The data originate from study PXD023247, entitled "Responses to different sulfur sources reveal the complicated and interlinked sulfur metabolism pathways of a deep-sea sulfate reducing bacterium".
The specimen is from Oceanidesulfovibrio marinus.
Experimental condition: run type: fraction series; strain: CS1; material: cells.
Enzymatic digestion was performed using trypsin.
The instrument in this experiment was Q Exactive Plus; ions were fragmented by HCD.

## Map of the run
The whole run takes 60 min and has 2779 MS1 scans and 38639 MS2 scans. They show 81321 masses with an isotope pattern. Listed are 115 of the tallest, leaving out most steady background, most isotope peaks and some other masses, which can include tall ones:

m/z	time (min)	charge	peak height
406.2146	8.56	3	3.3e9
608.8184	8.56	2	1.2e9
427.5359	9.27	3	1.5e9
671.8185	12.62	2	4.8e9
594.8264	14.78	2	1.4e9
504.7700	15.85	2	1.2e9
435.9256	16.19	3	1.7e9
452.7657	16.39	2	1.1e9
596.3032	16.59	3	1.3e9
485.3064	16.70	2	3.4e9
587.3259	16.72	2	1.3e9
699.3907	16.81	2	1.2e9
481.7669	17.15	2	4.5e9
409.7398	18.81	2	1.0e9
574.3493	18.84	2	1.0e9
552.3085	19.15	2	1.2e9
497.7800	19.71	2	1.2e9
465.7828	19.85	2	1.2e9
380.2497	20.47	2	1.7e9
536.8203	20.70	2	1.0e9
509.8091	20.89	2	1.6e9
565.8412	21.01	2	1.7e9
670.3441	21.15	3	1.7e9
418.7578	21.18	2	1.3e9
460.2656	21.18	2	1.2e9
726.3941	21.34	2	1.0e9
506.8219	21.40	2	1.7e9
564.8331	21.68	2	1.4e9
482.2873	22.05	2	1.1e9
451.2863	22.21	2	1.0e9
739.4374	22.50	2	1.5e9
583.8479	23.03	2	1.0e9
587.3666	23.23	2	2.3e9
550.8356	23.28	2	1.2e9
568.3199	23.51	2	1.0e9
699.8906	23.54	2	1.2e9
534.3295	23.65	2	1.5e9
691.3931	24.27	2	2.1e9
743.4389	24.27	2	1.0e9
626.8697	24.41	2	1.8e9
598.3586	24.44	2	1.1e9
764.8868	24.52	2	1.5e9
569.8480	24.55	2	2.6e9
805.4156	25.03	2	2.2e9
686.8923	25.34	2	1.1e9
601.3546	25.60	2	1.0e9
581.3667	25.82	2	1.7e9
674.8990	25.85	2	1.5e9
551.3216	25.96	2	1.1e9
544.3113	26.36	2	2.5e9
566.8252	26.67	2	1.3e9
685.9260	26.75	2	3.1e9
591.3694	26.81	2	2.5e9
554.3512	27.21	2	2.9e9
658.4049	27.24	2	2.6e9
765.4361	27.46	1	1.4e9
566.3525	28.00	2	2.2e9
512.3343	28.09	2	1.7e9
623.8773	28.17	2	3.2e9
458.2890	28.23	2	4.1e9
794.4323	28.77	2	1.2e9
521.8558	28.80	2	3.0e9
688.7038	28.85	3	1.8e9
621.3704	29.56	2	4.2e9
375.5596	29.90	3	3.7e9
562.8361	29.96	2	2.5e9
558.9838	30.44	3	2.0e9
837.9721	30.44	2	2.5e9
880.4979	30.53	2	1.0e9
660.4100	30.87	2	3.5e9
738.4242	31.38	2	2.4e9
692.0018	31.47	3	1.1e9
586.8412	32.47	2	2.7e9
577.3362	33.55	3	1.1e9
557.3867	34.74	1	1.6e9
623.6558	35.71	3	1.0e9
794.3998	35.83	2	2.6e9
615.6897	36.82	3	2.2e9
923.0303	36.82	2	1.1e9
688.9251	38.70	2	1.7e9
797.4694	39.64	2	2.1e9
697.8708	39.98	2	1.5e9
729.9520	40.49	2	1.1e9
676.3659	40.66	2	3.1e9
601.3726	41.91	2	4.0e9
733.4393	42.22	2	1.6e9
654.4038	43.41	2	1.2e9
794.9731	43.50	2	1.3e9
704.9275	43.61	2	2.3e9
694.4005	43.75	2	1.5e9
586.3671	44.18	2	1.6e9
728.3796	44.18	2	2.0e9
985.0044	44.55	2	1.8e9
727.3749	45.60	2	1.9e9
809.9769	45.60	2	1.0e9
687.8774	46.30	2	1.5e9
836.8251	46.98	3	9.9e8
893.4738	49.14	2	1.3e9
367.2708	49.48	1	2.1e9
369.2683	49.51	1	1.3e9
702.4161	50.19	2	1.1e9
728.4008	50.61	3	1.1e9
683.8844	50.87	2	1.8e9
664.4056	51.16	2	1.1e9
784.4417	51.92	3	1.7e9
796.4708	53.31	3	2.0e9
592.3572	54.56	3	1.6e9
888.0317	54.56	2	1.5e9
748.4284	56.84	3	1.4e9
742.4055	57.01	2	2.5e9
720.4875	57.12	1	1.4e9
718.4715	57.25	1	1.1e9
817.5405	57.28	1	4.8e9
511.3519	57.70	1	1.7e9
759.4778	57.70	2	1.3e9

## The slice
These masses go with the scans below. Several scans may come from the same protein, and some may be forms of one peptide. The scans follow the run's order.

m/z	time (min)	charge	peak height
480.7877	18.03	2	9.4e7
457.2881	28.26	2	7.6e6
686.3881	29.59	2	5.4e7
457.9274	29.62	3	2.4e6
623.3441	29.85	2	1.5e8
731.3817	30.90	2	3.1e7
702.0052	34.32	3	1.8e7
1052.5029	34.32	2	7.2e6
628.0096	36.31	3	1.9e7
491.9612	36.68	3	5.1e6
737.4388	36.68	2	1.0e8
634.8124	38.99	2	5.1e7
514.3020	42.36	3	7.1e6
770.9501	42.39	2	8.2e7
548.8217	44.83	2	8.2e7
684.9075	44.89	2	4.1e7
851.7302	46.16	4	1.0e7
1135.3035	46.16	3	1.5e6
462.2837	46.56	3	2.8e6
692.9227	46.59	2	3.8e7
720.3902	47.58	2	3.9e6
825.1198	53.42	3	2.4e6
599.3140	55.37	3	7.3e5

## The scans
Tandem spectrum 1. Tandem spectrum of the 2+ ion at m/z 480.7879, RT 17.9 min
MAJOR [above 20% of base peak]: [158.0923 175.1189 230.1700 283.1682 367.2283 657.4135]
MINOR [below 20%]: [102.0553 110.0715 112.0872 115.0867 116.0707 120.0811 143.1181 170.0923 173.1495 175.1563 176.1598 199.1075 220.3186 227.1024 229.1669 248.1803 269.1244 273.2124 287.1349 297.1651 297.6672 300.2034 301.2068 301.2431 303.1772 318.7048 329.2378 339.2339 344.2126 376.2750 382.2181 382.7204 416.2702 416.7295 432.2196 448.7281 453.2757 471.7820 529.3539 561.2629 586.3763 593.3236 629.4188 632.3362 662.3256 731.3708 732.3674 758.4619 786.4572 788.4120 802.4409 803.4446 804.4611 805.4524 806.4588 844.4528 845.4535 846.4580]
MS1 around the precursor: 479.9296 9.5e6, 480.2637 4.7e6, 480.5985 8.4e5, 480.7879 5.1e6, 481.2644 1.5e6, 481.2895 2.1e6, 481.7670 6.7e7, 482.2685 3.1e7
Call: [TMT6plex]-VSIGAER 0.98
Source protein: Histidinol-phosphate aminotransferase (hisC, A0ABX6NED2)
Explained peaks: 102.0553 immonium E; 112.0872 immonium R-NH3; 158.0923 y1-NH3; 175.1189 y1; 230.1700 cleaved tag; 287.1349 y2-NH3; 301.2431 a1; 329.2378 b1; 416.2702 b2; 432.2196 y4; 471.7820 precursor-H2O(2+); 529.3539 b3; 586.3763 b4; 629.4188 a5; 632.3362 y6; 657.4135 b5; 758.4619 a6; 786.4572 b6
Further peaks fit a co-eluting peptide: [TMT6plex]-HPELGLEEQR (3+), giving 303.1772 y2; 561.2629 y4; 593.3236 b3; 731.3708 y6; 844.4528 y7

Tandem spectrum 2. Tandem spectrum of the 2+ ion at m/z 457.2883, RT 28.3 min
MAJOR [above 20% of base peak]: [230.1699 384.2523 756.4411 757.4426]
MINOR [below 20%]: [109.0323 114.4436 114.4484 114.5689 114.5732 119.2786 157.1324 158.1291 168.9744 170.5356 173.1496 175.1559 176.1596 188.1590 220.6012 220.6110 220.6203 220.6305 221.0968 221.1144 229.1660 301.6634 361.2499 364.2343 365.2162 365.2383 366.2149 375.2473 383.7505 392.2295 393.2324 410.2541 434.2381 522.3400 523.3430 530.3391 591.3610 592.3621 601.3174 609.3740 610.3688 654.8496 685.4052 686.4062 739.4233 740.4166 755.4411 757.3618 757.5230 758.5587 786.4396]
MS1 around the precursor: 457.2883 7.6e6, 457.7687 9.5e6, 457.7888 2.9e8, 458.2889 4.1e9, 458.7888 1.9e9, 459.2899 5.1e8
Call: no confident match

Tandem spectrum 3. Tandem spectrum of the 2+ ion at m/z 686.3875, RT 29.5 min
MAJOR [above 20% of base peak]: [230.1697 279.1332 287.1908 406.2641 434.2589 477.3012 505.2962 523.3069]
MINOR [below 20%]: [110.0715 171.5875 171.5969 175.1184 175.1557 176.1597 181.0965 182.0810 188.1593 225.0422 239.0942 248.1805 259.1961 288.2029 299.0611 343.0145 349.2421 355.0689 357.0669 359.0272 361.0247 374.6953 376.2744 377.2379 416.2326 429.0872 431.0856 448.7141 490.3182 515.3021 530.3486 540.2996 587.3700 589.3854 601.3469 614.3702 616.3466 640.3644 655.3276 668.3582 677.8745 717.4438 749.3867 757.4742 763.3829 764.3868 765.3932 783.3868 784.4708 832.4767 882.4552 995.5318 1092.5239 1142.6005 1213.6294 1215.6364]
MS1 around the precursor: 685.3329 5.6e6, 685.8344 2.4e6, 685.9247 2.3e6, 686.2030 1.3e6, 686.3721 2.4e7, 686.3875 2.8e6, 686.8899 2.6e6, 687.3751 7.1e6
Call: [TMT6plex]-FYDQVGGK[TMT6plex] 0.90
Source protein: TRAP transporter substrate-binding protein (E8L03_07090, A0ABX6NDM4)
Explained peaks: 230.1697 cleaved tag; 349.2421 a1; 376.2744 y1; 377.2379 b1; 490.3182 y3; 540.2996 b2; 589.3854 y4; 655.3276 b3; 677.8745 precursor-NH3(2+); 717.4438 y5; 783.3868 b4; 832.4767 y6; 882.4552 b5; 995.5318 y7
Further peaks fit a co-eluting peptide: [TMT6plex]-GEVVAVGPGK[TMT6plex] (2+), giving 416.2326 b2; 515.3021 b3; 530.3486 y3; 587.3700 y4; 614.3702 b4; 757.4742 y6; 784.4708 b6

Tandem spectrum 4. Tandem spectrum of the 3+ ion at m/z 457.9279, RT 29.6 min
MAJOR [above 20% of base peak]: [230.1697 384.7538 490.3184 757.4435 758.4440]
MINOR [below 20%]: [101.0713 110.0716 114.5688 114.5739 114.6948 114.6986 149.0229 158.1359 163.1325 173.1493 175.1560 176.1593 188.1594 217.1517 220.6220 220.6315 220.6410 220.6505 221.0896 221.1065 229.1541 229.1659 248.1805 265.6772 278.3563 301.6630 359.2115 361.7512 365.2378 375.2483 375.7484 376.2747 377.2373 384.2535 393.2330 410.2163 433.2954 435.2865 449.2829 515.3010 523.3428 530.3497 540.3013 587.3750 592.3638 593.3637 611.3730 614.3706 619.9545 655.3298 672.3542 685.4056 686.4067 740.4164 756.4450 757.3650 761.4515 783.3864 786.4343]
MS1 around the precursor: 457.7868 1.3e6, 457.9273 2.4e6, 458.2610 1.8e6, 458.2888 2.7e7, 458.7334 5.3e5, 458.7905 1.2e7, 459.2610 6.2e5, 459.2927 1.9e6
The same neutral mass as scan 3, in a different charge state and at about the same time. Shared peaks include that scan's b1, b2, b3, b4, y1 and y3.
Call: [TMT6plex]-FYDQVGGK[TMT6plex] 0.90
Source protein: TRAP transporter substrate-binding protein (E8L03_07090, A0ABX6NDM4)
Explained peaks: 101.0713 immonium Q; 217.1517 y2(2+); 230.1697 cleaved tag; 376.2747 y1; 377.2373 b1; 433.2954 y2; 490.3184 y3; 540.3013 b2; 655.3298 b3; 783.3864 b4

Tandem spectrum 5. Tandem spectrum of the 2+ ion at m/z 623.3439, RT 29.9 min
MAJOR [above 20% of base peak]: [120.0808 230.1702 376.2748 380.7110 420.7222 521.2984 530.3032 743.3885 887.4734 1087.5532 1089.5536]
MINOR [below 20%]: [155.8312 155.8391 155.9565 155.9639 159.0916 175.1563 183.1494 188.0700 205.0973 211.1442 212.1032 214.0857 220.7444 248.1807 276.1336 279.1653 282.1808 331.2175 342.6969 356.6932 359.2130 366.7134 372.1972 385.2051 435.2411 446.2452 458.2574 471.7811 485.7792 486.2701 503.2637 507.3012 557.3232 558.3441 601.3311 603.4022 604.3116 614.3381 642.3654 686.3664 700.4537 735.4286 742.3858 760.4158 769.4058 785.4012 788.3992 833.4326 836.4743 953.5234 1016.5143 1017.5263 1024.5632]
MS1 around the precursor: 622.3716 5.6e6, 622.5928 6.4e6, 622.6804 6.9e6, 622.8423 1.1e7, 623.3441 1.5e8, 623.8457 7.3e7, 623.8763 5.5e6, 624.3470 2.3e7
Call: [TMT6plex]-ESGTRPLAW 0.99
Source protein: TRAP transporter substrate-binding protein (E8L03_07090, A0ABX6NDM4)
Explained peaks: 159.0916 immonium W; 205.0973 y1; 230.1702 cleaved tag; 276.1336 y2; 282.1808 internal PLA; 331.2175 a1; 359.2130 b1; 372.1972 b5-NH3(2+); 380.7110 b5(2+); 420.7222 b6-NH3(2+); 446.2452 b2; 485.7792 b7(2+); 486.2701 y4; 503.2637 b3; 521.2984 b8(2+); 604.3116 b4; 614.3381 precursor-H2O(2+); 642.3654 y5; 743.3885 b5-NH3; 760.4158 b5; 887.4734 y8; 953.5234 b7-NH3; 1024.5632 b8-NH3

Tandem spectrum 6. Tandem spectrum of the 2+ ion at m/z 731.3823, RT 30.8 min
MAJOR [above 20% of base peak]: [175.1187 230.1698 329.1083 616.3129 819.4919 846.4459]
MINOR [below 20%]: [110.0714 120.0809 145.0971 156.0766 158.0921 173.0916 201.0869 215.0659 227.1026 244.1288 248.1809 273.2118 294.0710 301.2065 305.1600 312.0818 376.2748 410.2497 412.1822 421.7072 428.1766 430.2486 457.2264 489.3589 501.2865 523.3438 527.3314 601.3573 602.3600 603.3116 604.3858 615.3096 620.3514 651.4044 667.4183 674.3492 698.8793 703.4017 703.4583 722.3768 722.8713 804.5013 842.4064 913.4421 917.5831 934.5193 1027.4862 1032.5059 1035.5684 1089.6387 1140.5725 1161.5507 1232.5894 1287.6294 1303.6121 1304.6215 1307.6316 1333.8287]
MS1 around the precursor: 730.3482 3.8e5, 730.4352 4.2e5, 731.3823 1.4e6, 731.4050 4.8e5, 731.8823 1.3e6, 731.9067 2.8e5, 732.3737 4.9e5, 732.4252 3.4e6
Call: [TMT6plex]-AEADPEANIFR 0.99
Source protein: M1 family metallopeptidase (E8L03_09470, A0ABX6NEV9)
Explained peaks: 120.0809 immonium F; 158.0921 y1-NH3; 173.0916 internal EA-CO; 175.1187 y1; 201.0869 internal EA; 227.1026 internal PE; 230.1698 cleaved tag; 273.2118 a1; 301.2065 b1; 305.1600 y2-NH3; 412.1822 internal PEAN; 430.2486 b2; 501.2865 b3; 616.3129 b4; 620.3514 y5; 722.3768 precursor-H2O(2+); 722.8713 precursor-NH3(2+); 842.4064 b6; 846.4459 y7; 913.4421 b7; 1027.4862 b8; 1032.5059 y9; 1140.5725 b9; 1161.5507 y10; 1287.6294 b10

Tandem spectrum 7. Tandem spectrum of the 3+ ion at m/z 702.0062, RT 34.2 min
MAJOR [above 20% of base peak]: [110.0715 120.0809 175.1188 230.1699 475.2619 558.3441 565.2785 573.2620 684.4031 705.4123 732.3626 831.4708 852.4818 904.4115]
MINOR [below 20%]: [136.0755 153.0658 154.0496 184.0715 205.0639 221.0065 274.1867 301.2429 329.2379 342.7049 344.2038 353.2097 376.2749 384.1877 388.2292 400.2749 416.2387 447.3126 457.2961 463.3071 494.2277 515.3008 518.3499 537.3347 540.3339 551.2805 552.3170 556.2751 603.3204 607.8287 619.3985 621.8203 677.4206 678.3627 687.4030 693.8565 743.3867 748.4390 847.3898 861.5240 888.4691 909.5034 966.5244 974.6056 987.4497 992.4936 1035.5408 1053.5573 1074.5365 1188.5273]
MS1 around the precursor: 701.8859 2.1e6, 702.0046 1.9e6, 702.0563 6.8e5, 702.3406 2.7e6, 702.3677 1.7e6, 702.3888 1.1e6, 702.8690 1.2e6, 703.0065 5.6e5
Call: [TMT6plex]-VQTFFGGSM[Oxidation]GDEQSNVR 0.99
Source protein: TRAP transporter substrate-binding protein (E8L03_07090, A0ABX6NDM4)
Explained peaks: 120.0809 immonium F; 175.1188 y1; 205.0639 internal M[Oxidation]G; 230.1699 cleaved tag; 274.1867 y2; 301.2429 a1; 329.2379 b1; 388.2292 y3; 457.2961 b2; 475.2619 y4; 540.3339 b3-H2O; 558.3441 b3; 603.3204 y5; 677.4206 a4; 687.4030 b4-H2O; 705.4123 b4; 732.3626 y6; 847.3898 y7; 852.4818 b5; 904.4115 y8; 909.5034 b6; 966.5244 b7; 987.4497 y9-CH4SO; 1035.5408 b8-H2O; 1053.5573 b8; 1188.5273 y12-CH4SO

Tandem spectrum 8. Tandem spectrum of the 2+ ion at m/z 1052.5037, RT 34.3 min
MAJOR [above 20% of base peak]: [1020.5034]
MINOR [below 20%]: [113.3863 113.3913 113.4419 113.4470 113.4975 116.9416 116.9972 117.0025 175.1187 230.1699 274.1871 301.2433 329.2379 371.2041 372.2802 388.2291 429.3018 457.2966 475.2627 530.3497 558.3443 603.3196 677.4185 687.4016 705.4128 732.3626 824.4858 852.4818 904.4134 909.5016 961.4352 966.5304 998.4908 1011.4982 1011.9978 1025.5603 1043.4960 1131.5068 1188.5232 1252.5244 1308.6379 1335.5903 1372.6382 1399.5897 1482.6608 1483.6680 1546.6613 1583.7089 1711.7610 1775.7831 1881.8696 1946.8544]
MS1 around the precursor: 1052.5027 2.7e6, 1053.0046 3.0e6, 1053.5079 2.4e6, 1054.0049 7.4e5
The same neutral mass as scan 7, in a different charge state and at about the same time. The peaks in common include that scan's b7, y1, y2, y3, y4, y5, y6 and y8.
Call: [TMT6plex]-VQTFFGGSM[Oxidation]GDEQSNVR 0.99
Source protein: TRAP transporter substrate-binding protein (E8L03_07090, A0ABX6NDM4)
Explained peaks: 175.1187 y1; 230.1699 cleaved tag; 274.1871 y2; 301.2433 a1; 329.2379 b1; 371.2041 y3-NH3; 388.2291 y3; 429.3018 a2; 457.2966 b2; 475.2627 y4; 530.3497 a3; 558.3443 b3; 603.3196 y5; 677.4185 a4; 687.4016 b4-H2O; 705.4128 b4; 732.3626 y6; 824.4858 a5; 852.4818 b5; 904.4134 y8; 909.5016 b6; 966.5304 b7; 1020.5034 precursor-CH4SO(2+); 1043.4960 precursor-H2O(2+); 1131.5068 y11-CH4SO; 1188.5232 y12-CH4SO; 1252.5244 y12; 1308.6379 b11-CH4SO; 1335.5903 y13-CH4SO; 1372.6382 b11; 1399.5897 y13; 1482.6608 y14-CH4SO; 1483.6680 b12-H2O; 1546.6613 y14; 1583.7089 y15-CH4SO; 1711.7610 y16-CH4SO

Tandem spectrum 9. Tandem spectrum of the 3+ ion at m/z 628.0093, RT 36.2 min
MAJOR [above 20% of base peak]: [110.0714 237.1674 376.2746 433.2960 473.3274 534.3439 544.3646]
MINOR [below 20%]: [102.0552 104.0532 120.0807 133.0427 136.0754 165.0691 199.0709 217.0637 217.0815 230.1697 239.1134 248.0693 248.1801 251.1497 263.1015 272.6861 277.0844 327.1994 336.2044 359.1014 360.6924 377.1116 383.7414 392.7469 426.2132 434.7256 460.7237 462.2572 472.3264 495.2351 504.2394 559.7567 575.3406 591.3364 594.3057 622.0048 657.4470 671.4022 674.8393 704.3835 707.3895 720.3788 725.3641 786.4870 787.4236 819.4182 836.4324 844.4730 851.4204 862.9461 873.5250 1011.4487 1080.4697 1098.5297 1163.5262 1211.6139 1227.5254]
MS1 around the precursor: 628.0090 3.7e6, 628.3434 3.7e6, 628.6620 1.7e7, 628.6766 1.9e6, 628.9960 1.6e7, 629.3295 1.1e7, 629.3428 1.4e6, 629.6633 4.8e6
Call: [TMT6plex]-YSNLEFDLHTGK[TMT6plex] 0.99
Source protein: L-seryl-tRNA(Sec) selenium transferase (selA, A0ABX6NFL0)
Explained peaks: 102.0552 immonium E; 110.0714 immonium H; 120.0807 immonium F; 136.0754 immonium Y; 230.1697 cleaved tag; 327.1994 y4-H2O(2+); 336.2044 y4(2+); 376.2746 y1; 383.7414 y5-H2O(2+); 392.7469 y5(2+); 433.2960 y2; 462.2572 b2-H2O; 534.3439 y3; 594.3057 b3; 622.0048 precursor-H2O(3+); 671.4022 y4; 674.8393 b9(2+); 707.3895 b4; 725.3641 b10(2+); 836.4324 b5; 1098.5297 b7; 1211.6139 b8
Further peaks fit a co-eluting peptide: [TMT6plex]-TM[Oxidation]LEMC[Carbamidomethyl]SEIAPK[TMT6plex] (3+), giving 473.3274 y2; 544.3646 y3; 591.3364 b3; 657.4470 y4; 720.3788 b4; 786.4870 y5; 851.4204 b5; 873.5250 y6; 1011.4487 b6; 1227.5254 b8

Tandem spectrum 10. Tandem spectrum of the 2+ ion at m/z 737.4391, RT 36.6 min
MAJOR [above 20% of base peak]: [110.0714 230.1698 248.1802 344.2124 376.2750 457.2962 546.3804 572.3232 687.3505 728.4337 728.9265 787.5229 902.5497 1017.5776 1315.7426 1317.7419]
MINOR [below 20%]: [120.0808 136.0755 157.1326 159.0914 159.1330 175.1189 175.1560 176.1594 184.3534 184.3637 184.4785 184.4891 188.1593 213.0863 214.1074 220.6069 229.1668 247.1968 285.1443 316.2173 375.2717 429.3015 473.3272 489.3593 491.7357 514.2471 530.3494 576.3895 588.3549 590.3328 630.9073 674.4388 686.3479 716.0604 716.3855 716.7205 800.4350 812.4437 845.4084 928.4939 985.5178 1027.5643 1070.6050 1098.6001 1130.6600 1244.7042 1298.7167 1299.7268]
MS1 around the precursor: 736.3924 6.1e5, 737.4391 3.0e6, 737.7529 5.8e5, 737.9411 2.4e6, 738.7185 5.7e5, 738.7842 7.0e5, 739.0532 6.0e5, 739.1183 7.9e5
Call: [TMT6plex]-NIDDLQGLK[TMT6plex] 0.99
Source protein: TRAP transporter substrate-binding protein (E8L03_07090, A0ABX6NDM4)
Explained peaks: 230.1698 cleaved tag; 316.2173 a1; 344.2124 b1; 376.2750 y1; 429.3015 a2; 457.2962 b2; 489.3593 y2; 546.3804 y3; 572.3232 b3; 674.4388 y4; 687.3505 b4; 728.4337 precursor-H2O(2+); 728.9265 precursor-NH3(2+); 787.5229 y5; 800.4350 b5; 902.5497 y6; 928.4939 b6; 985.5178 b7; 1017.5776 y7; 1070.6050 a8; 1098.6001 b8; 1130.6600 y8

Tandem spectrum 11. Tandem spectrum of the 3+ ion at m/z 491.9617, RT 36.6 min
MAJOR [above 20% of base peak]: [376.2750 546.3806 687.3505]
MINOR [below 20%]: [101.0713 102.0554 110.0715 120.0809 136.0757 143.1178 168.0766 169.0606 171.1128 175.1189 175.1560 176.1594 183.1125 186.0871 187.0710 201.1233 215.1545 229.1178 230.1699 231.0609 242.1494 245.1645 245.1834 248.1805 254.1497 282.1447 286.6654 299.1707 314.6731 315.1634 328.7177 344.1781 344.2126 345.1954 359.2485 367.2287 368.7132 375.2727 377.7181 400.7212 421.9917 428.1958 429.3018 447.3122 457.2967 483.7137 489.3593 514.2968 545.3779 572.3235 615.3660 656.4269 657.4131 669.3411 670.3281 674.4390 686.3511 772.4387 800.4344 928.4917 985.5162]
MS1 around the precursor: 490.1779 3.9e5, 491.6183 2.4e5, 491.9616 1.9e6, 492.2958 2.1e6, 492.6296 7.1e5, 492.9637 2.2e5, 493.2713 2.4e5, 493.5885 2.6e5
Same neutral mass as scan 10, at another charge and at about the same time. The peaks in common include scan 10's b4, b5, b6, b7, y1, y2, y3 and y4.
Call: [TMT6plex]-NIDDLQGLK[TMT6plex] 0.99
Source protein: TRAP transporter substrate-binding protein (E8L03_07090, A0ABX6NDM4)
Explained peaks: 101.0713 immonium Q; 143.1178 internal GL-CO; 171.1128 internal GL; 186.0871 internal QG; 201.1233 internal ID-CO; 229.1178 internal ID; 230.1699 cleaved tag; 231.0609 internal DD; 242.1494 internal LQ; 245.1834 y2(2+); 299.1707 internal LQG; 344.2126 b1; 359.2485 y1-NH3; 376.2750 y1; 429.3018 a2; 457.2967 b2; 489.3593 y2; 546.3806 y3; 572.3235 b3; 656.4269 y4-H2O; 657.4131 y4-NH3; 669.3411 b4-H2O; 670.3281 b4-NH3; 674.4390 y4; 687.3505 b4; 772.4387 a5; 800.4344 b5; 928.4917 b6; 985.5162 b7

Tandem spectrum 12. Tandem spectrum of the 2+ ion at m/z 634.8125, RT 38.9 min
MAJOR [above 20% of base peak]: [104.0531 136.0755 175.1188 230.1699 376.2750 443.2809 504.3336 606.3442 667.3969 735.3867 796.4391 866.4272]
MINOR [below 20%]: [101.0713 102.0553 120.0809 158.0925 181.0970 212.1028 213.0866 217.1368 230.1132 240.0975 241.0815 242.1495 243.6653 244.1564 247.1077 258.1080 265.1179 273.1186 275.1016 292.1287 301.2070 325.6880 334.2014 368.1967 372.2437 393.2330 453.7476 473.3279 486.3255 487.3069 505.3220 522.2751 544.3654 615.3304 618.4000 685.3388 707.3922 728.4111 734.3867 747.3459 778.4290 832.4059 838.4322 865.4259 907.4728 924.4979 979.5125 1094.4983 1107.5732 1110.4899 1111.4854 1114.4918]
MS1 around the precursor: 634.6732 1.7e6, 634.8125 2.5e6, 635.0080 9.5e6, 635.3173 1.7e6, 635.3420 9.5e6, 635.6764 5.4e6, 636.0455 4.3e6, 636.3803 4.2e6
Call: [TMT6plex]-YEYFFDR 0.90
Source protein: Flavodoxin family protein (E8L03_05285, A0ABX6NCP4)
Explained peaks: 102.0553 immonium E; 120.0809 immonium F; 136.0755 immonium Y; 158.0925 y1-NH3; 175.1188 y1; 230.1699 cleaved tag; 273.1186 y2-NH3; 393.2330 b1; 522.2751 b2; 685.3388 b3; 747.3459 y5; 832.4059 b4; 1094.4983 b6
Further peaks fit a co-eluting peptide: [TMT6plex]-AAAYEMIQEYQK[TMT6plex] (3+), giving 372.2437 b2; 376.2750 y1; 443.2809 b3; 504.3336 y2; 606.3442 b4; 667.3969 y3; 735.3867 b5; 796.4391 y4; 866.4272 b6; 924.4979 y5; 979.5125 b7; 1107.5732 b8

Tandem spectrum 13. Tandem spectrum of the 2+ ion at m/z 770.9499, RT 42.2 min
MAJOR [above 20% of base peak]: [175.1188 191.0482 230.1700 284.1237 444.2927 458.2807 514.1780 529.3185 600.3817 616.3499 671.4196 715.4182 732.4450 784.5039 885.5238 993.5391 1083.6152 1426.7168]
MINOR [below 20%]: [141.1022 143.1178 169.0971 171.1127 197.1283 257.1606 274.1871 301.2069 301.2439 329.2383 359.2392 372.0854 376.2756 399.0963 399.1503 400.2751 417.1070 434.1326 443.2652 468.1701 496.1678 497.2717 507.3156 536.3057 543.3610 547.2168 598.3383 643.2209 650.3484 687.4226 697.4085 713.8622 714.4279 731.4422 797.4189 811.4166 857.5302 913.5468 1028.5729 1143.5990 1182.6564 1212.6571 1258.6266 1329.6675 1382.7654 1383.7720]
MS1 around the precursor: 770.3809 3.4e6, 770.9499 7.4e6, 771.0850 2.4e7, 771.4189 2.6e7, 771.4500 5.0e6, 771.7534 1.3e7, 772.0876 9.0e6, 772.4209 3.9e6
Call: [TMT6plex]-VEPAGGLSLEALR 0.90
Source protein: L-seryl-tRNA(Sec) selenium transferase (selA, A0ABX6NFL0)
Explained peaks: 175.1188 y1; 230.1700 cleaved tag; 301.2439 a1; 329.2383 b1; 359.2392 y3; 458.2807 b2; 1083.6152 y11; 1182.6564 b10; 1212.6571 y12

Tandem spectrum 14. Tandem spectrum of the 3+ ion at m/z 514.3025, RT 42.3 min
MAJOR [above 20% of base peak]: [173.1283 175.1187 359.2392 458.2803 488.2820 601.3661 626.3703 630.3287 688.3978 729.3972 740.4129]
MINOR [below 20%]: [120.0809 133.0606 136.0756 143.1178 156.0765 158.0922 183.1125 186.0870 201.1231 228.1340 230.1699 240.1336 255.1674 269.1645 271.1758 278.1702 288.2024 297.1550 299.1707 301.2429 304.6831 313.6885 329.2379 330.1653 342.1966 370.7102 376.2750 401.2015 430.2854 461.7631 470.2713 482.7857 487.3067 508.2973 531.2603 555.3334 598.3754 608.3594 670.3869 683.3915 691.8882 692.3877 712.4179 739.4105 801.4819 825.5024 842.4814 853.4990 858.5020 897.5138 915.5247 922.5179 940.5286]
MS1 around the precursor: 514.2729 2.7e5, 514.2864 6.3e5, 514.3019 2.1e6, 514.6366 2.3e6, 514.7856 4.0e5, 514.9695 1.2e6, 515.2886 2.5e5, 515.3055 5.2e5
Same neutral mass as scan 13, at another charge and at about the same time. The peaks in common include scan 13's b1, b2, y1 and y3.
Call: [TMT6plex]-VEPAGGLSLEALR 0.99
Source protein: L-seryl-tRNA(Sec) selenium transferase (selA, A0ABX6NFL0)
Explained peaks: 158.0922 y1-NH3; 173.1283 internal LS-CO; 175.1187 y1; 183.1125 internal LS-H2O; 186.0870 internal AGG; 201.1231 internal LS; 228.1340 internal GGL; 230.1699 cleaved tag; 271.1758 y2-NH3; 288.2024 y2; 299.1707 internal AGGL; 301.2429 a1; 329.2379 b1; 330.1653 internal SLE; 359.2392 y3; 401.2015 internal SLEA; 430.2854 a2; 458.2803 b2; 470.2713 y4-H2O; 488.2820 y4; 508.2973 precursor-H2O(3+); 555.3334 b3; 598.3754 a4; 601.3661 y5; 608.3594 b4-H2O; 626.3703 b4; 670.3869 y6-H2O; 683.3915 b5; 688.3978 y6; 712.4179 a6; 740.4129 b6; 801.4819 y7; 825.5024 a7; 853.4990 b7; 858.5020 y8; 897.5138 y9-H2O; 915.5247 y9; 922.5179 b8-H2O; 940.5286 b8

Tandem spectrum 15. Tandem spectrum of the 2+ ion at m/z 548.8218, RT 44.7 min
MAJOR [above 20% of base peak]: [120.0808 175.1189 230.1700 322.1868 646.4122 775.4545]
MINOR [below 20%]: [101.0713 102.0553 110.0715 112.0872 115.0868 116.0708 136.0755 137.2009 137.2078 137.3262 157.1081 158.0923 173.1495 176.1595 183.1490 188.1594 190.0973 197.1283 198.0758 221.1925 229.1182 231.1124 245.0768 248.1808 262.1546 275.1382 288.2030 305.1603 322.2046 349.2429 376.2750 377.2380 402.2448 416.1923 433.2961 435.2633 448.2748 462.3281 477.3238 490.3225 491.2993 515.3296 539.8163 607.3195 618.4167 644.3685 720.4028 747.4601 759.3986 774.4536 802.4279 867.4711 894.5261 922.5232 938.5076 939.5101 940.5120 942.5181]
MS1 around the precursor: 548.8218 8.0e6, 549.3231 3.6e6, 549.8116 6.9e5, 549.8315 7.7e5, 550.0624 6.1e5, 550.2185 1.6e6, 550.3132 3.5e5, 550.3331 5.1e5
Call: [TMT6plex]-FLGVEFR 0.40
Source protein: Histidinol-phosphate aminotransferase (hisC, A0ABX6NED2), if the peptide is right
Explained peaks: 102.0553 immonium E; 112.0872 immonium R-NH3; 120.0808 immonium F; 157.1081 y1-H2O; 158.0923 y1-NH3; 175.1189 y1; 229.1182 internal VE; 230.1700 cleaved tag; 305.1603 y2-NH3; 322.1868 y2; 349.2429 a1; 377.2380 b1; 462.3281 a2; 490.3225 b2; 539.8163 precursor-H2O(2+); 607.3195 y5; 618.4167 a4; 646.4122 b4; 720.4028 y6; 747.4601 a5; 775.4545 b5; 894.5261 a6; 922.5232 b6

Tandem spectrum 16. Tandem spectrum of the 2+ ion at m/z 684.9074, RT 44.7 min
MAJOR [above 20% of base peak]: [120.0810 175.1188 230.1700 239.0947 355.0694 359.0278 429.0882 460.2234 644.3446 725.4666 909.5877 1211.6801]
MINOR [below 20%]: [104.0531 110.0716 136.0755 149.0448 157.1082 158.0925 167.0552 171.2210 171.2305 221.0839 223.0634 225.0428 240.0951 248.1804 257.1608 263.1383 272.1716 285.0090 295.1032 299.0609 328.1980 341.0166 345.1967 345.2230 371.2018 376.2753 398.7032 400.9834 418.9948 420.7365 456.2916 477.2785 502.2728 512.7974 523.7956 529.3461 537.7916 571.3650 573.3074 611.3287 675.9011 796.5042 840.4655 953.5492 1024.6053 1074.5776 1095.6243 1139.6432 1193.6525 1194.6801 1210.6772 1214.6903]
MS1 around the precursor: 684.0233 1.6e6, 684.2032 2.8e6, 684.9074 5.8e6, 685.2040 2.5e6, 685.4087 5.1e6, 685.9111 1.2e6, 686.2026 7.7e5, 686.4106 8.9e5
Call: [TMT6plex]-DDLAPVLAAVR 0.99
Source protein: Flavodoxin family protein (E8L03_05285, A0ABX6NCP4)
Explained peaks: 157.1082 y1-H2O; 158.0925 y1-NH3; 175.1188 y1; 230.1700 cleaved tag; 257.1608 y2-NH3; 328.1980 y3-NH3; 345.1967 b1; 345.2230 y3; 460.2234 b2; 529.3461 y5; 573.3074 b3; 644.3446 b4; 675.9011 precursor-H2O(2+); 725.4666 y7; 796.5042 y8; 840.4655 b6; 909.5877 y9; 953.5492 b7; 1095.6243 b9

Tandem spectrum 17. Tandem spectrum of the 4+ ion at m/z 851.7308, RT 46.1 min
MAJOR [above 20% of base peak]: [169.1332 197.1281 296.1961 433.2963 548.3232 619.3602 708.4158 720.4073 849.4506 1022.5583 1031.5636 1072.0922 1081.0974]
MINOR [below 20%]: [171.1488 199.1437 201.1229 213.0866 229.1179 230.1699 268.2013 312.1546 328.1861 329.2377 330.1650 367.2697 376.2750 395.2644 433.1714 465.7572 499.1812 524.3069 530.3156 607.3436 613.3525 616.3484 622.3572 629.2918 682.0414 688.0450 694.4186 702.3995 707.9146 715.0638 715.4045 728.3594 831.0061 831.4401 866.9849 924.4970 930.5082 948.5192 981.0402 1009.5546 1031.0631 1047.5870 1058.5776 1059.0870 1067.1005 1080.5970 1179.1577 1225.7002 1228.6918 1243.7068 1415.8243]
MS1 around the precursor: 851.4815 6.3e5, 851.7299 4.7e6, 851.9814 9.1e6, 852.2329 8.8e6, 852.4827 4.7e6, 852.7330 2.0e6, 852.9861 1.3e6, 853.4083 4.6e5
Call: [TMT6plex]-VETGVSQQK[TMT6plex]PGYDLTVPVVVETADGK[TMT6plex] 0.99
Source protein: M1 family metallopeptidase (E8L03_09470, A0ABX6NEV9)
Explained peaks: 169.1332 internal VP-CO; 171.1488 internal VV-CO; 197.1281 internal VP; 199.1437 internal VV; 201.1229 internal TV; 229.1179 internal DL; 230.1699 cleaved tag; 296.1961 internal VPV; 312.1546 internal DLT-H2O; 328.1861 internal VVE; 329.2377 b1; 330.1650 internal DLT; 376.2750 y1; 395.2644 internal VPVV; 433.1714 internal PGYD; 433.2963 y2; 465.7572 y7-H2O(2+); 524.3069 internal PVVVE; 530.3156 y3-H2O; 548.3232 y3; 613.3525 y10-H2O(2+); 616.3484 b4; 619.3602 y4; 622.3572 y10(2+); 702.3995 y5-H2O; 708.4158 b9(2+); 720.4073 y5; 831.4401 y6-H2O; 849.4506 y6; 866.9849 b12(2+); 924.4970 b13(2+); 930.5082 b7; 948.5192 y7; 981.0402 b14(2+); 1022.5583 b15-H2O(2+); 1031.5636 b15(2+); 1047.5870 y8; 1072.0922 b16-H2O(2+); 1081.0974 b16(2+); 1179.1577 b18(2+); 1225.7002 y10-H2O; 1228.6918 b19(2+); 1243.7068 y10; 1415.8243 b9

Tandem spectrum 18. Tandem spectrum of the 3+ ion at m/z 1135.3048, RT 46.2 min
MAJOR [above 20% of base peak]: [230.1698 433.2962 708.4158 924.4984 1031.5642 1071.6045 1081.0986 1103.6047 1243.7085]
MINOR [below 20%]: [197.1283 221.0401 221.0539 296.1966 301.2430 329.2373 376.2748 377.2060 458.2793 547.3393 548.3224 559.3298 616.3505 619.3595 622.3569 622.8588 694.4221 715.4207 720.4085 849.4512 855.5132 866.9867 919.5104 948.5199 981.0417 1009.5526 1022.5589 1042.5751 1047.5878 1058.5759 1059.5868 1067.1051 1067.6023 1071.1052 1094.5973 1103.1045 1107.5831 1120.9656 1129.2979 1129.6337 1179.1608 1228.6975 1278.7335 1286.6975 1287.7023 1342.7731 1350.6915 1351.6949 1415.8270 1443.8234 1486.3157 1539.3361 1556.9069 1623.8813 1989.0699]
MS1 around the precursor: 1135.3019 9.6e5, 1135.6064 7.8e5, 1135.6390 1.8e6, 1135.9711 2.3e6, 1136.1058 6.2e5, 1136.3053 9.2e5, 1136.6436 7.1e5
The same neutral mass as scan 17, in a different charge state and at about the same time. The peaks in common include that scan's y3, y4, y5, y6, y7, y8, y10 and y10(2+).
Call: [TMT6plex]-VETGVSQQK[TMT6plex]PGYDLTVPVVVETADGK[TMT6plex] 0.99
Source protein: M1 family metallopeptidase (E8L03_09470, A0ABX6NEV9)
Explained peaks: 197.1283 internal VP; 230.1698 cleaved tag; 296.1966 internal VPV; 301.2430 a1; 329.2373 b1; 376.2748 y1; 433.2962 y2; 458.2793 b2; 548.3224 y3; 559.3298 b3; 616.3505 b4; 619.3595 y4; 622.3569 y10(2+); 622.8588 y10(2+) isotope; 708.4158 b9(2+); 715.4207 b5; 720.4085 y5; 849.4512 y6; 866.9867 b12(2+); 924.4984 b13(2+); 948.5199 y7; 981.0417 b14(2+); 1022.5589 b15-H2O(2+); 1031.5642 b15(2+); 1047.5878 y8; 1058.5759 b8; 1081.0986 b16(2+); 1129.2979 precursor-H2O(3+); 1129.6337 b17(2+); 1179.1608 b18(2+); 1228.6975 b19(2+); 1243.7085 y10; 1342.7731 y11; 1415.8270 b9; 1443.8234 y12; 1486.3157 b24(2+); 1556.9069 y13; 1989.0699 y17

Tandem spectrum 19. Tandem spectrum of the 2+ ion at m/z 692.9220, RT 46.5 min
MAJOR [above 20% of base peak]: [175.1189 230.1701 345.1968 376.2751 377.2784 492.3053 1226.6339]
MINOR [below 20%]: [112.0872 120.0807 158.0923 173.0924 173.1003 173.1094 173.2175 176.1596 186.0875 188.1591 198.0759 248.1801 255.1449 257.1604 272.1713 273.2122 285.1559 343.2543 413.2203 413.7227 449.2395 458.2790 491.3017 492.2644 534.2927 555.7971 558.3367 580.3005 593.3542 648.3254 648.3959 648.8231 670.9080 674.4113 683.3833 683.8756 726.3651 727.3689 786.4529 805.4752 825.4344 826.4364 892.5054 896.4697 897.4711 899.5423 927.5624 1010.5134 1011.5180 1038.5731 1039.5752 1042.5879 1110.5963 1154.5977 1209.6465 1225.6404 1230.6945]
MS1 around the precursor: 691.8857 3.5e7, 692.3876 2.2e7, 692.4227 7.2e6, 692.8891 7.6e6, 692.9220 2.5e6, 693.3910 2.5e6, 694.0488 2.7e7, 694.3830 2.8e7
Call: [TMT6plex]-LDAGSLLLTPR 0.80
Source protein: histidine kinase (DQK91_14385, A0A6P1ZDN6), if the peptide is right
Explained peaks: 112.0872 immonium R-NH3; 158.0923 y1-NH3; 175.1189 y1; 230.1701 cleaved tag; 255.1449 y2-NH3; 272.1713 y2; 343.2543 b1; 458.2790 b2; 786.4529 b6; 899.5423 b7; 927.5624 y9; 1042.5879 y10

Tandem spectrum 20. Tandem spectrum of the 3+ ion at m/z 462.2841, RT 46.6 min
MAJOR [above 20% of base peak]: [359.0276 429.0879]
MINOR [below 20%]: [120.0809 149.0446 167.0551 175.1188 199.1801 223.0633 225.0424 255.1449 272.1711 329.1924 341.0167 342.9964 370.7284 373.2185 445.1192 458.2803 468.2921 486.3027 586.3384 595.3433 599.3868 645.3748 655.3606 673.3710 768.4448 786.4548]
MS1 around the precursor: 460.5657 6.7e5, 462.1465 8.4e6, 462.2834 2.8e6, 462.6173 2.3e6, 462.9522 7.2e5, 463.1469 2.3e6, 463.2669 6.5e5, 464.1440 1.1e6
Call: [TMT6plex]-LDAGSLLLTPR 0.99
Source protein: histidine kinase (DQK91_14385, A0A6P1ZDN6)
Explained peaks: 175.1188 y1; 255.1449 y2-NH3; 272.1711 y2; 373.2185 y3; 458.2803 b2; 468.2921 y4-H2O; 486.3027 y4; 586.3384 b4; 599.3868 y5; 645.3748 a5; 655.3606 b5-H2O; 673.3710 b5; 768.4448 b6-H2O; 786.4548 b6

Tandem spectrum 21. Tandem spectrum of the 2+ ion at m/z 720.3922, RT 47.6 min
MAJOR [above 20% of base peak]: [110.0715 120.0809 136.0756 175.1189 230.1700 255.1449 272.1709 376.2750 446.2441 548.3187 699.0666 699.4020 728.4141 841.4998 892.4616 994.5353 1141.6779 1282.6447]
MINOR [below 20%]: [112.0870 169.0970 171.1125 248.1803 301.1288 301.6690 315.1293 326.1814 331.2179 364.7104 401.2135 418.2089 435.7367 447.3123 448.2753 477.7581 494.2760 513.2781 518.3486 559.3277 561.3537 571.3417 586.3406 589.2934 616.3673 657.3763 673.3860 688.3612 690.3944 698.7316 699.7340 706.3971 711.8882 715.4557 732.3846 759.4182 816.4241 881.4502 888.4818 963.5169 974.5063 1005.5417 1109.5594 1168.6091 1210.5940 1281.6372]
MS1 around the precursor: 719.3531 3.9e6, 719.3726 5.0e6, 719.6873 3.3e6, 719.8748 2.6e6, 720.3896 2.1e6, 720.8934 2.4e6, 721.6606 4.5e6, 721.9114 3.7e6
Call: [TMT6plex]-TDLFADIYPR 0.99
Source protein: Flavodoxin family protein (E8L03_05285, A0ABX6NCP4)
Explained peaks: 112.0870 immonium R-NH3; 120.0809 immonium F; 136.0756 immonium Y; 175.1189 y1; 230.1700 cleaved tag; 255.1449 y2-NH3; 272.1709 y2; 331.2179 b1; 418.2089 y3-NH3; 446.2441 b2; 548.3187 y4; 559.3277 b3; 706.3971 b4; 759.4182 b5-H2O; 881.4502 y7; 892.4616 b6; 994.5353 y8; 1005.5417 b7; 1109.5594 y9; 1168.6091 b8

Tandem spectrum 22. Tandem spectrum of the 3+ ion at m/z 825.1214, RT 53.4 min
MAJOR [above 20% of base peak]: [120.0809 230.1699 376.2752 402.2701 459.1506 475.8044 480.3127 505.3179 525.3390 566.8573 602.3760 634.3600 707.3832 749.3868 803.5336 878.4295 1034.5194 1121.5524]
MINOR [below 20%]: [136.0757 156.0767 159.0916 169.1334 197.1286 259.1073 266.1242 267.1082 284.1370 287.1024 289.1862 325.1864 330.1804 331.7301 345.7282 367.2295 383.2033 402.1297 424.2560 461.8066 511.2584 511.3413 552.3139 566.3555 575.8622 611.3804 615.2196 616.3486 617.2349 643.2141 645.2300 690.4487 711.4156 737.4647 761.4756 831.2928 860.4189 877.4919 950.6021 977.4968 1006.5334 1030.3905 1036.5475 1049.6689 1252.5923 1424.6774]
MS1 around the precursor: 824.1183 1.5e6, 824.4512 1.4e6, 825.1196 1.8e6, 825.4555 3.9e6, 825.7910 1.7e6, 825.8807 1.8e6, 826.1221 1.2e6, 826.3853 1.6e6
Call: [TMT6plex]-HIPILFVTAMSGVEDEEK[TMT6plex] 0.99
Source protein: histidine kinase (DQK91_14385, A0A6P1ZDN6)
Explained peaks: 120.0809 immonium F; 230.1699 cleaved tag; 289.1862 b3(2+); 345.7282 b4(2+); 367.2295 b1; 376.2752 y1; 402.2701 b5(2+); 475.8044 b6(2+); 480.3127 b2; 505.3179 y2; 525.3390 b7(2+); 566.8573 b8-H2O(2+); 575.8622 b8(2+); 602.3760 b9-H2O(2+); 611.3804 b9(2+); 616.3486 y3-H2O; 634.3600 y3; 690.4487 b4; 711.4156 b11-H2O(2+); 749.3868 y4; 803.5336 b5; 860.4189 y5-H2O; 878.4295 y5; 950.6021 b6; 977.4968 y6; 1034.5194 y7; 1049.6689 b7; 1121.5524 y8; 1252.5923 y9; 1424.6774 y11

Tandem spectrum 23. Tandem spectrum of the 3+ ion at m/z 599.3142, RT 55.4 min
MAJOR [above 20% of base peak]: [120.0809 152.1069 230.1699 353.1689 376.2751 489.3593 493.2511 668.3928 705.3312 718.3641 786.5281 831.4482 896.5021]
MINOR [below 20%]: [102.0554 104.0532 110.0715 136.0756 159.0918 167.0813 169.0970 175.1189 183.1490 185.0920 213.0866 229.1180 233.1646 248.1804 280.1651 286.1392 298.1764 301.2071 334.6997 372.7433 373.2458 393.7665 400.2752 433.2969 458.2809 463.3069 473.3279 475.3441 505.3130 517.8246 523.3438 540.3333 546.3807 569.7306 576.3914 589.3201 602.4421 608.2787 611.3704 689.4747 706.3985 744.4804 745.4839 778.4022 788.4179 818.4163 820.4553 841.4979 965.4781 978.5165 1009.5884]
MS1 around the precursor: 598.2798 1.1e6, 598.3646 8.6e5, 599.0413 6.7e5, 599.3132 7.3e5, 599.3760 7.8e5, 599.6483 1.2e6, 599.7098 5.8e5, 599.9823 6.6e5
Call: [TMT6plex]-VEMEIFLPDNFGR 0.99
Source protein: Uncharacterized protein (E8L03_20360, A0ABX6NNC2)
Explained peaks: 102.0554 immonium E; 104.0532 immonium M; 120.0809 immonium F; 175.1189 y1; 230.1699 cleaved tag; 353.1689 y6(2+); 458.2809 b2; 493.2511 y4; 589.3201 b3; 608.2787 y5; 705.3312 y6; 718.3641 b4; 818.4163 y7; 831.4482 b5; 965.4781 y8; 978.5165 b6

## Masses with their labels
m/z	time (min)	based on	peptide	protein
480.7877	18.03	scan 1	[TMT6plex]-VSIGAER	hisC
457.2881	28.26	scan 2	not assigned	-
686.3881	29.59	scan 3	[TMT6plex]-FYDQVGGK[TMT6plex]	TRAP transporter substrate-binding protein (A0ABX6NDM4)
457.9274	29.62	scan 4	[TMT6plex]-FYDQVGGK[TMT6plex]	TRAP transporter substrate-binding protein (A0ABX6NDM4)
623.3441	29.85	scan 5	[TMT6plex]-ESGTRPLAW	TRAP transporter substrate-binding protein (A0ABX6NDM4)
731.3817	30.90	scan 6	[TMT6plex]-AEADPEANIFR	M1 family metallopeptidase (A0ABX6NEV9)
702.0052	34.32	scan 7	[TMT6plex]-VQTFFGGSM[Oxidation]GDEQSNVR	TRAP transporter substrate-binding protein (A0ABX6NDM4)
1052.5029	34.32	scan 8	[TMT6plex]-VQTFFGGSM[Oxidation]GDEQSNVR	TRAP transporter substrate-binding protein (A0ABX6NDM4)
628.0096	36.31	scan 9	[TMT6plex]-YSNLEFDLHTGK[TMT6plex]	selA
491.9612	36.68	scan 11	[TMT6plex]-NIDDLQGLK[TMT6plex]	TRAP transporter substrate-binding protein (A0ABX6NDM4)
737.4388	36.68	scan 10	[TMT6plex]-NIDDLQGLK[TMT6plex]	TRAP transporter substrate-binding protein (A0ABX6NDM4)
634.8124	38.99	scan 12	[TMT6plex]-YEYFFDR	Flavodoxin family protein (A0ABX6NCP4)
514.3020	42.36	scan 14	[TMT6plex]-VEPAGGLSLEALR	selA
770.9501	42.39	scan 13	[TMT6plex]-VEPAGGLSLEALR	selA
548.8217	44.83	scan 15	[TMT6plex]-FLGVEFR (only a guess)	hisC, if the peptide is right
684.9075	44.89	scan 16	[TMT6plex]-DDLAPVLAAVR	Flavodoxin family protein (A0ABX6NCP4)
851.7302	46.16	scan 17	[TMT6plex]-VETGVSQQK[TMT6plex]PGYDLTVPVVVETADGK[TMT6plex]	M1 family metallopeptidase (A0ABX6NEV9)
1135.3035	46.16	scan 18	[TMT6plex]-VETGVSQQK[TMT6plex]PGYDLTVPVVVETADGK[TMT6plex]	M1 family metallopeptidase (A0ABX6NEV9)
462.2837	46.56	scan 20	[TMT6plex]-LDAGSLLLTPR	histidine kinase (A0A6P1ZDN6)
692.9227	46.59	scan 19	[TMT6plex]-LDAGSLLLTPR (uncertain)	histidine kinase (A0A6P1ZDN6), if the peptide is right
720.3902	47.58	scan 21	[TMT6plex]-TDLFADIYPR	Flavodoxin family protein (A0ABX6NCP4)
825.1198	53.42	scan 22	[TMT6plex]-HIPILFVTAMSGVEDEEK[TMT6plex]	histidine kinase (A0A6P1ZDN6)
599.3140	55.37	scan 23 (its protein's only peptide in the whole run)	[TMT6plex]-VEMEIFLPDNFGR	Uncharacterized protein (A0ABX6NNC2) (rests on one peptide)

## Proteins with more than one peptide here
- Scans 3, 4, 5, 7, 8, 10 and 11: 4 peptides of TRAP transporter substrate-binding protein (E8L03_07090, A0ABX6NDM4). These scans cover residues 63-79, 138-146, 163-171 and 313-320 of its 332 residues.
- Scans 6, 17 and 18: 2 peptides of M1 family metallopeptidase (E8L03_09470, A0ABX6NEV9). These scans cover residues 464-489 and 516-526 of its 715 residues.
- Scans 9, 13 and 14: 2 peptides of L-seryl-tRNA(Sec) selenium transferase (selA, A0ABX6NFL0). These scans cover residues 116-127 and 412-424 of its 470 residues.
- Scans 12, 16 and 21: 3 peptides of Flavodoxin family protein (E8L03_05285, A0ABX6NCP4). These scans cover residues 64-74 and 135-151 of its 191 residues.
- Scans 20 and 22: 2 peptides of histidine kinase (DQK91_14385, A0A6P1ZDN6). These scans cover residues 79-96 and 218-228 of its 403 residues. Scan 19 may belong here too.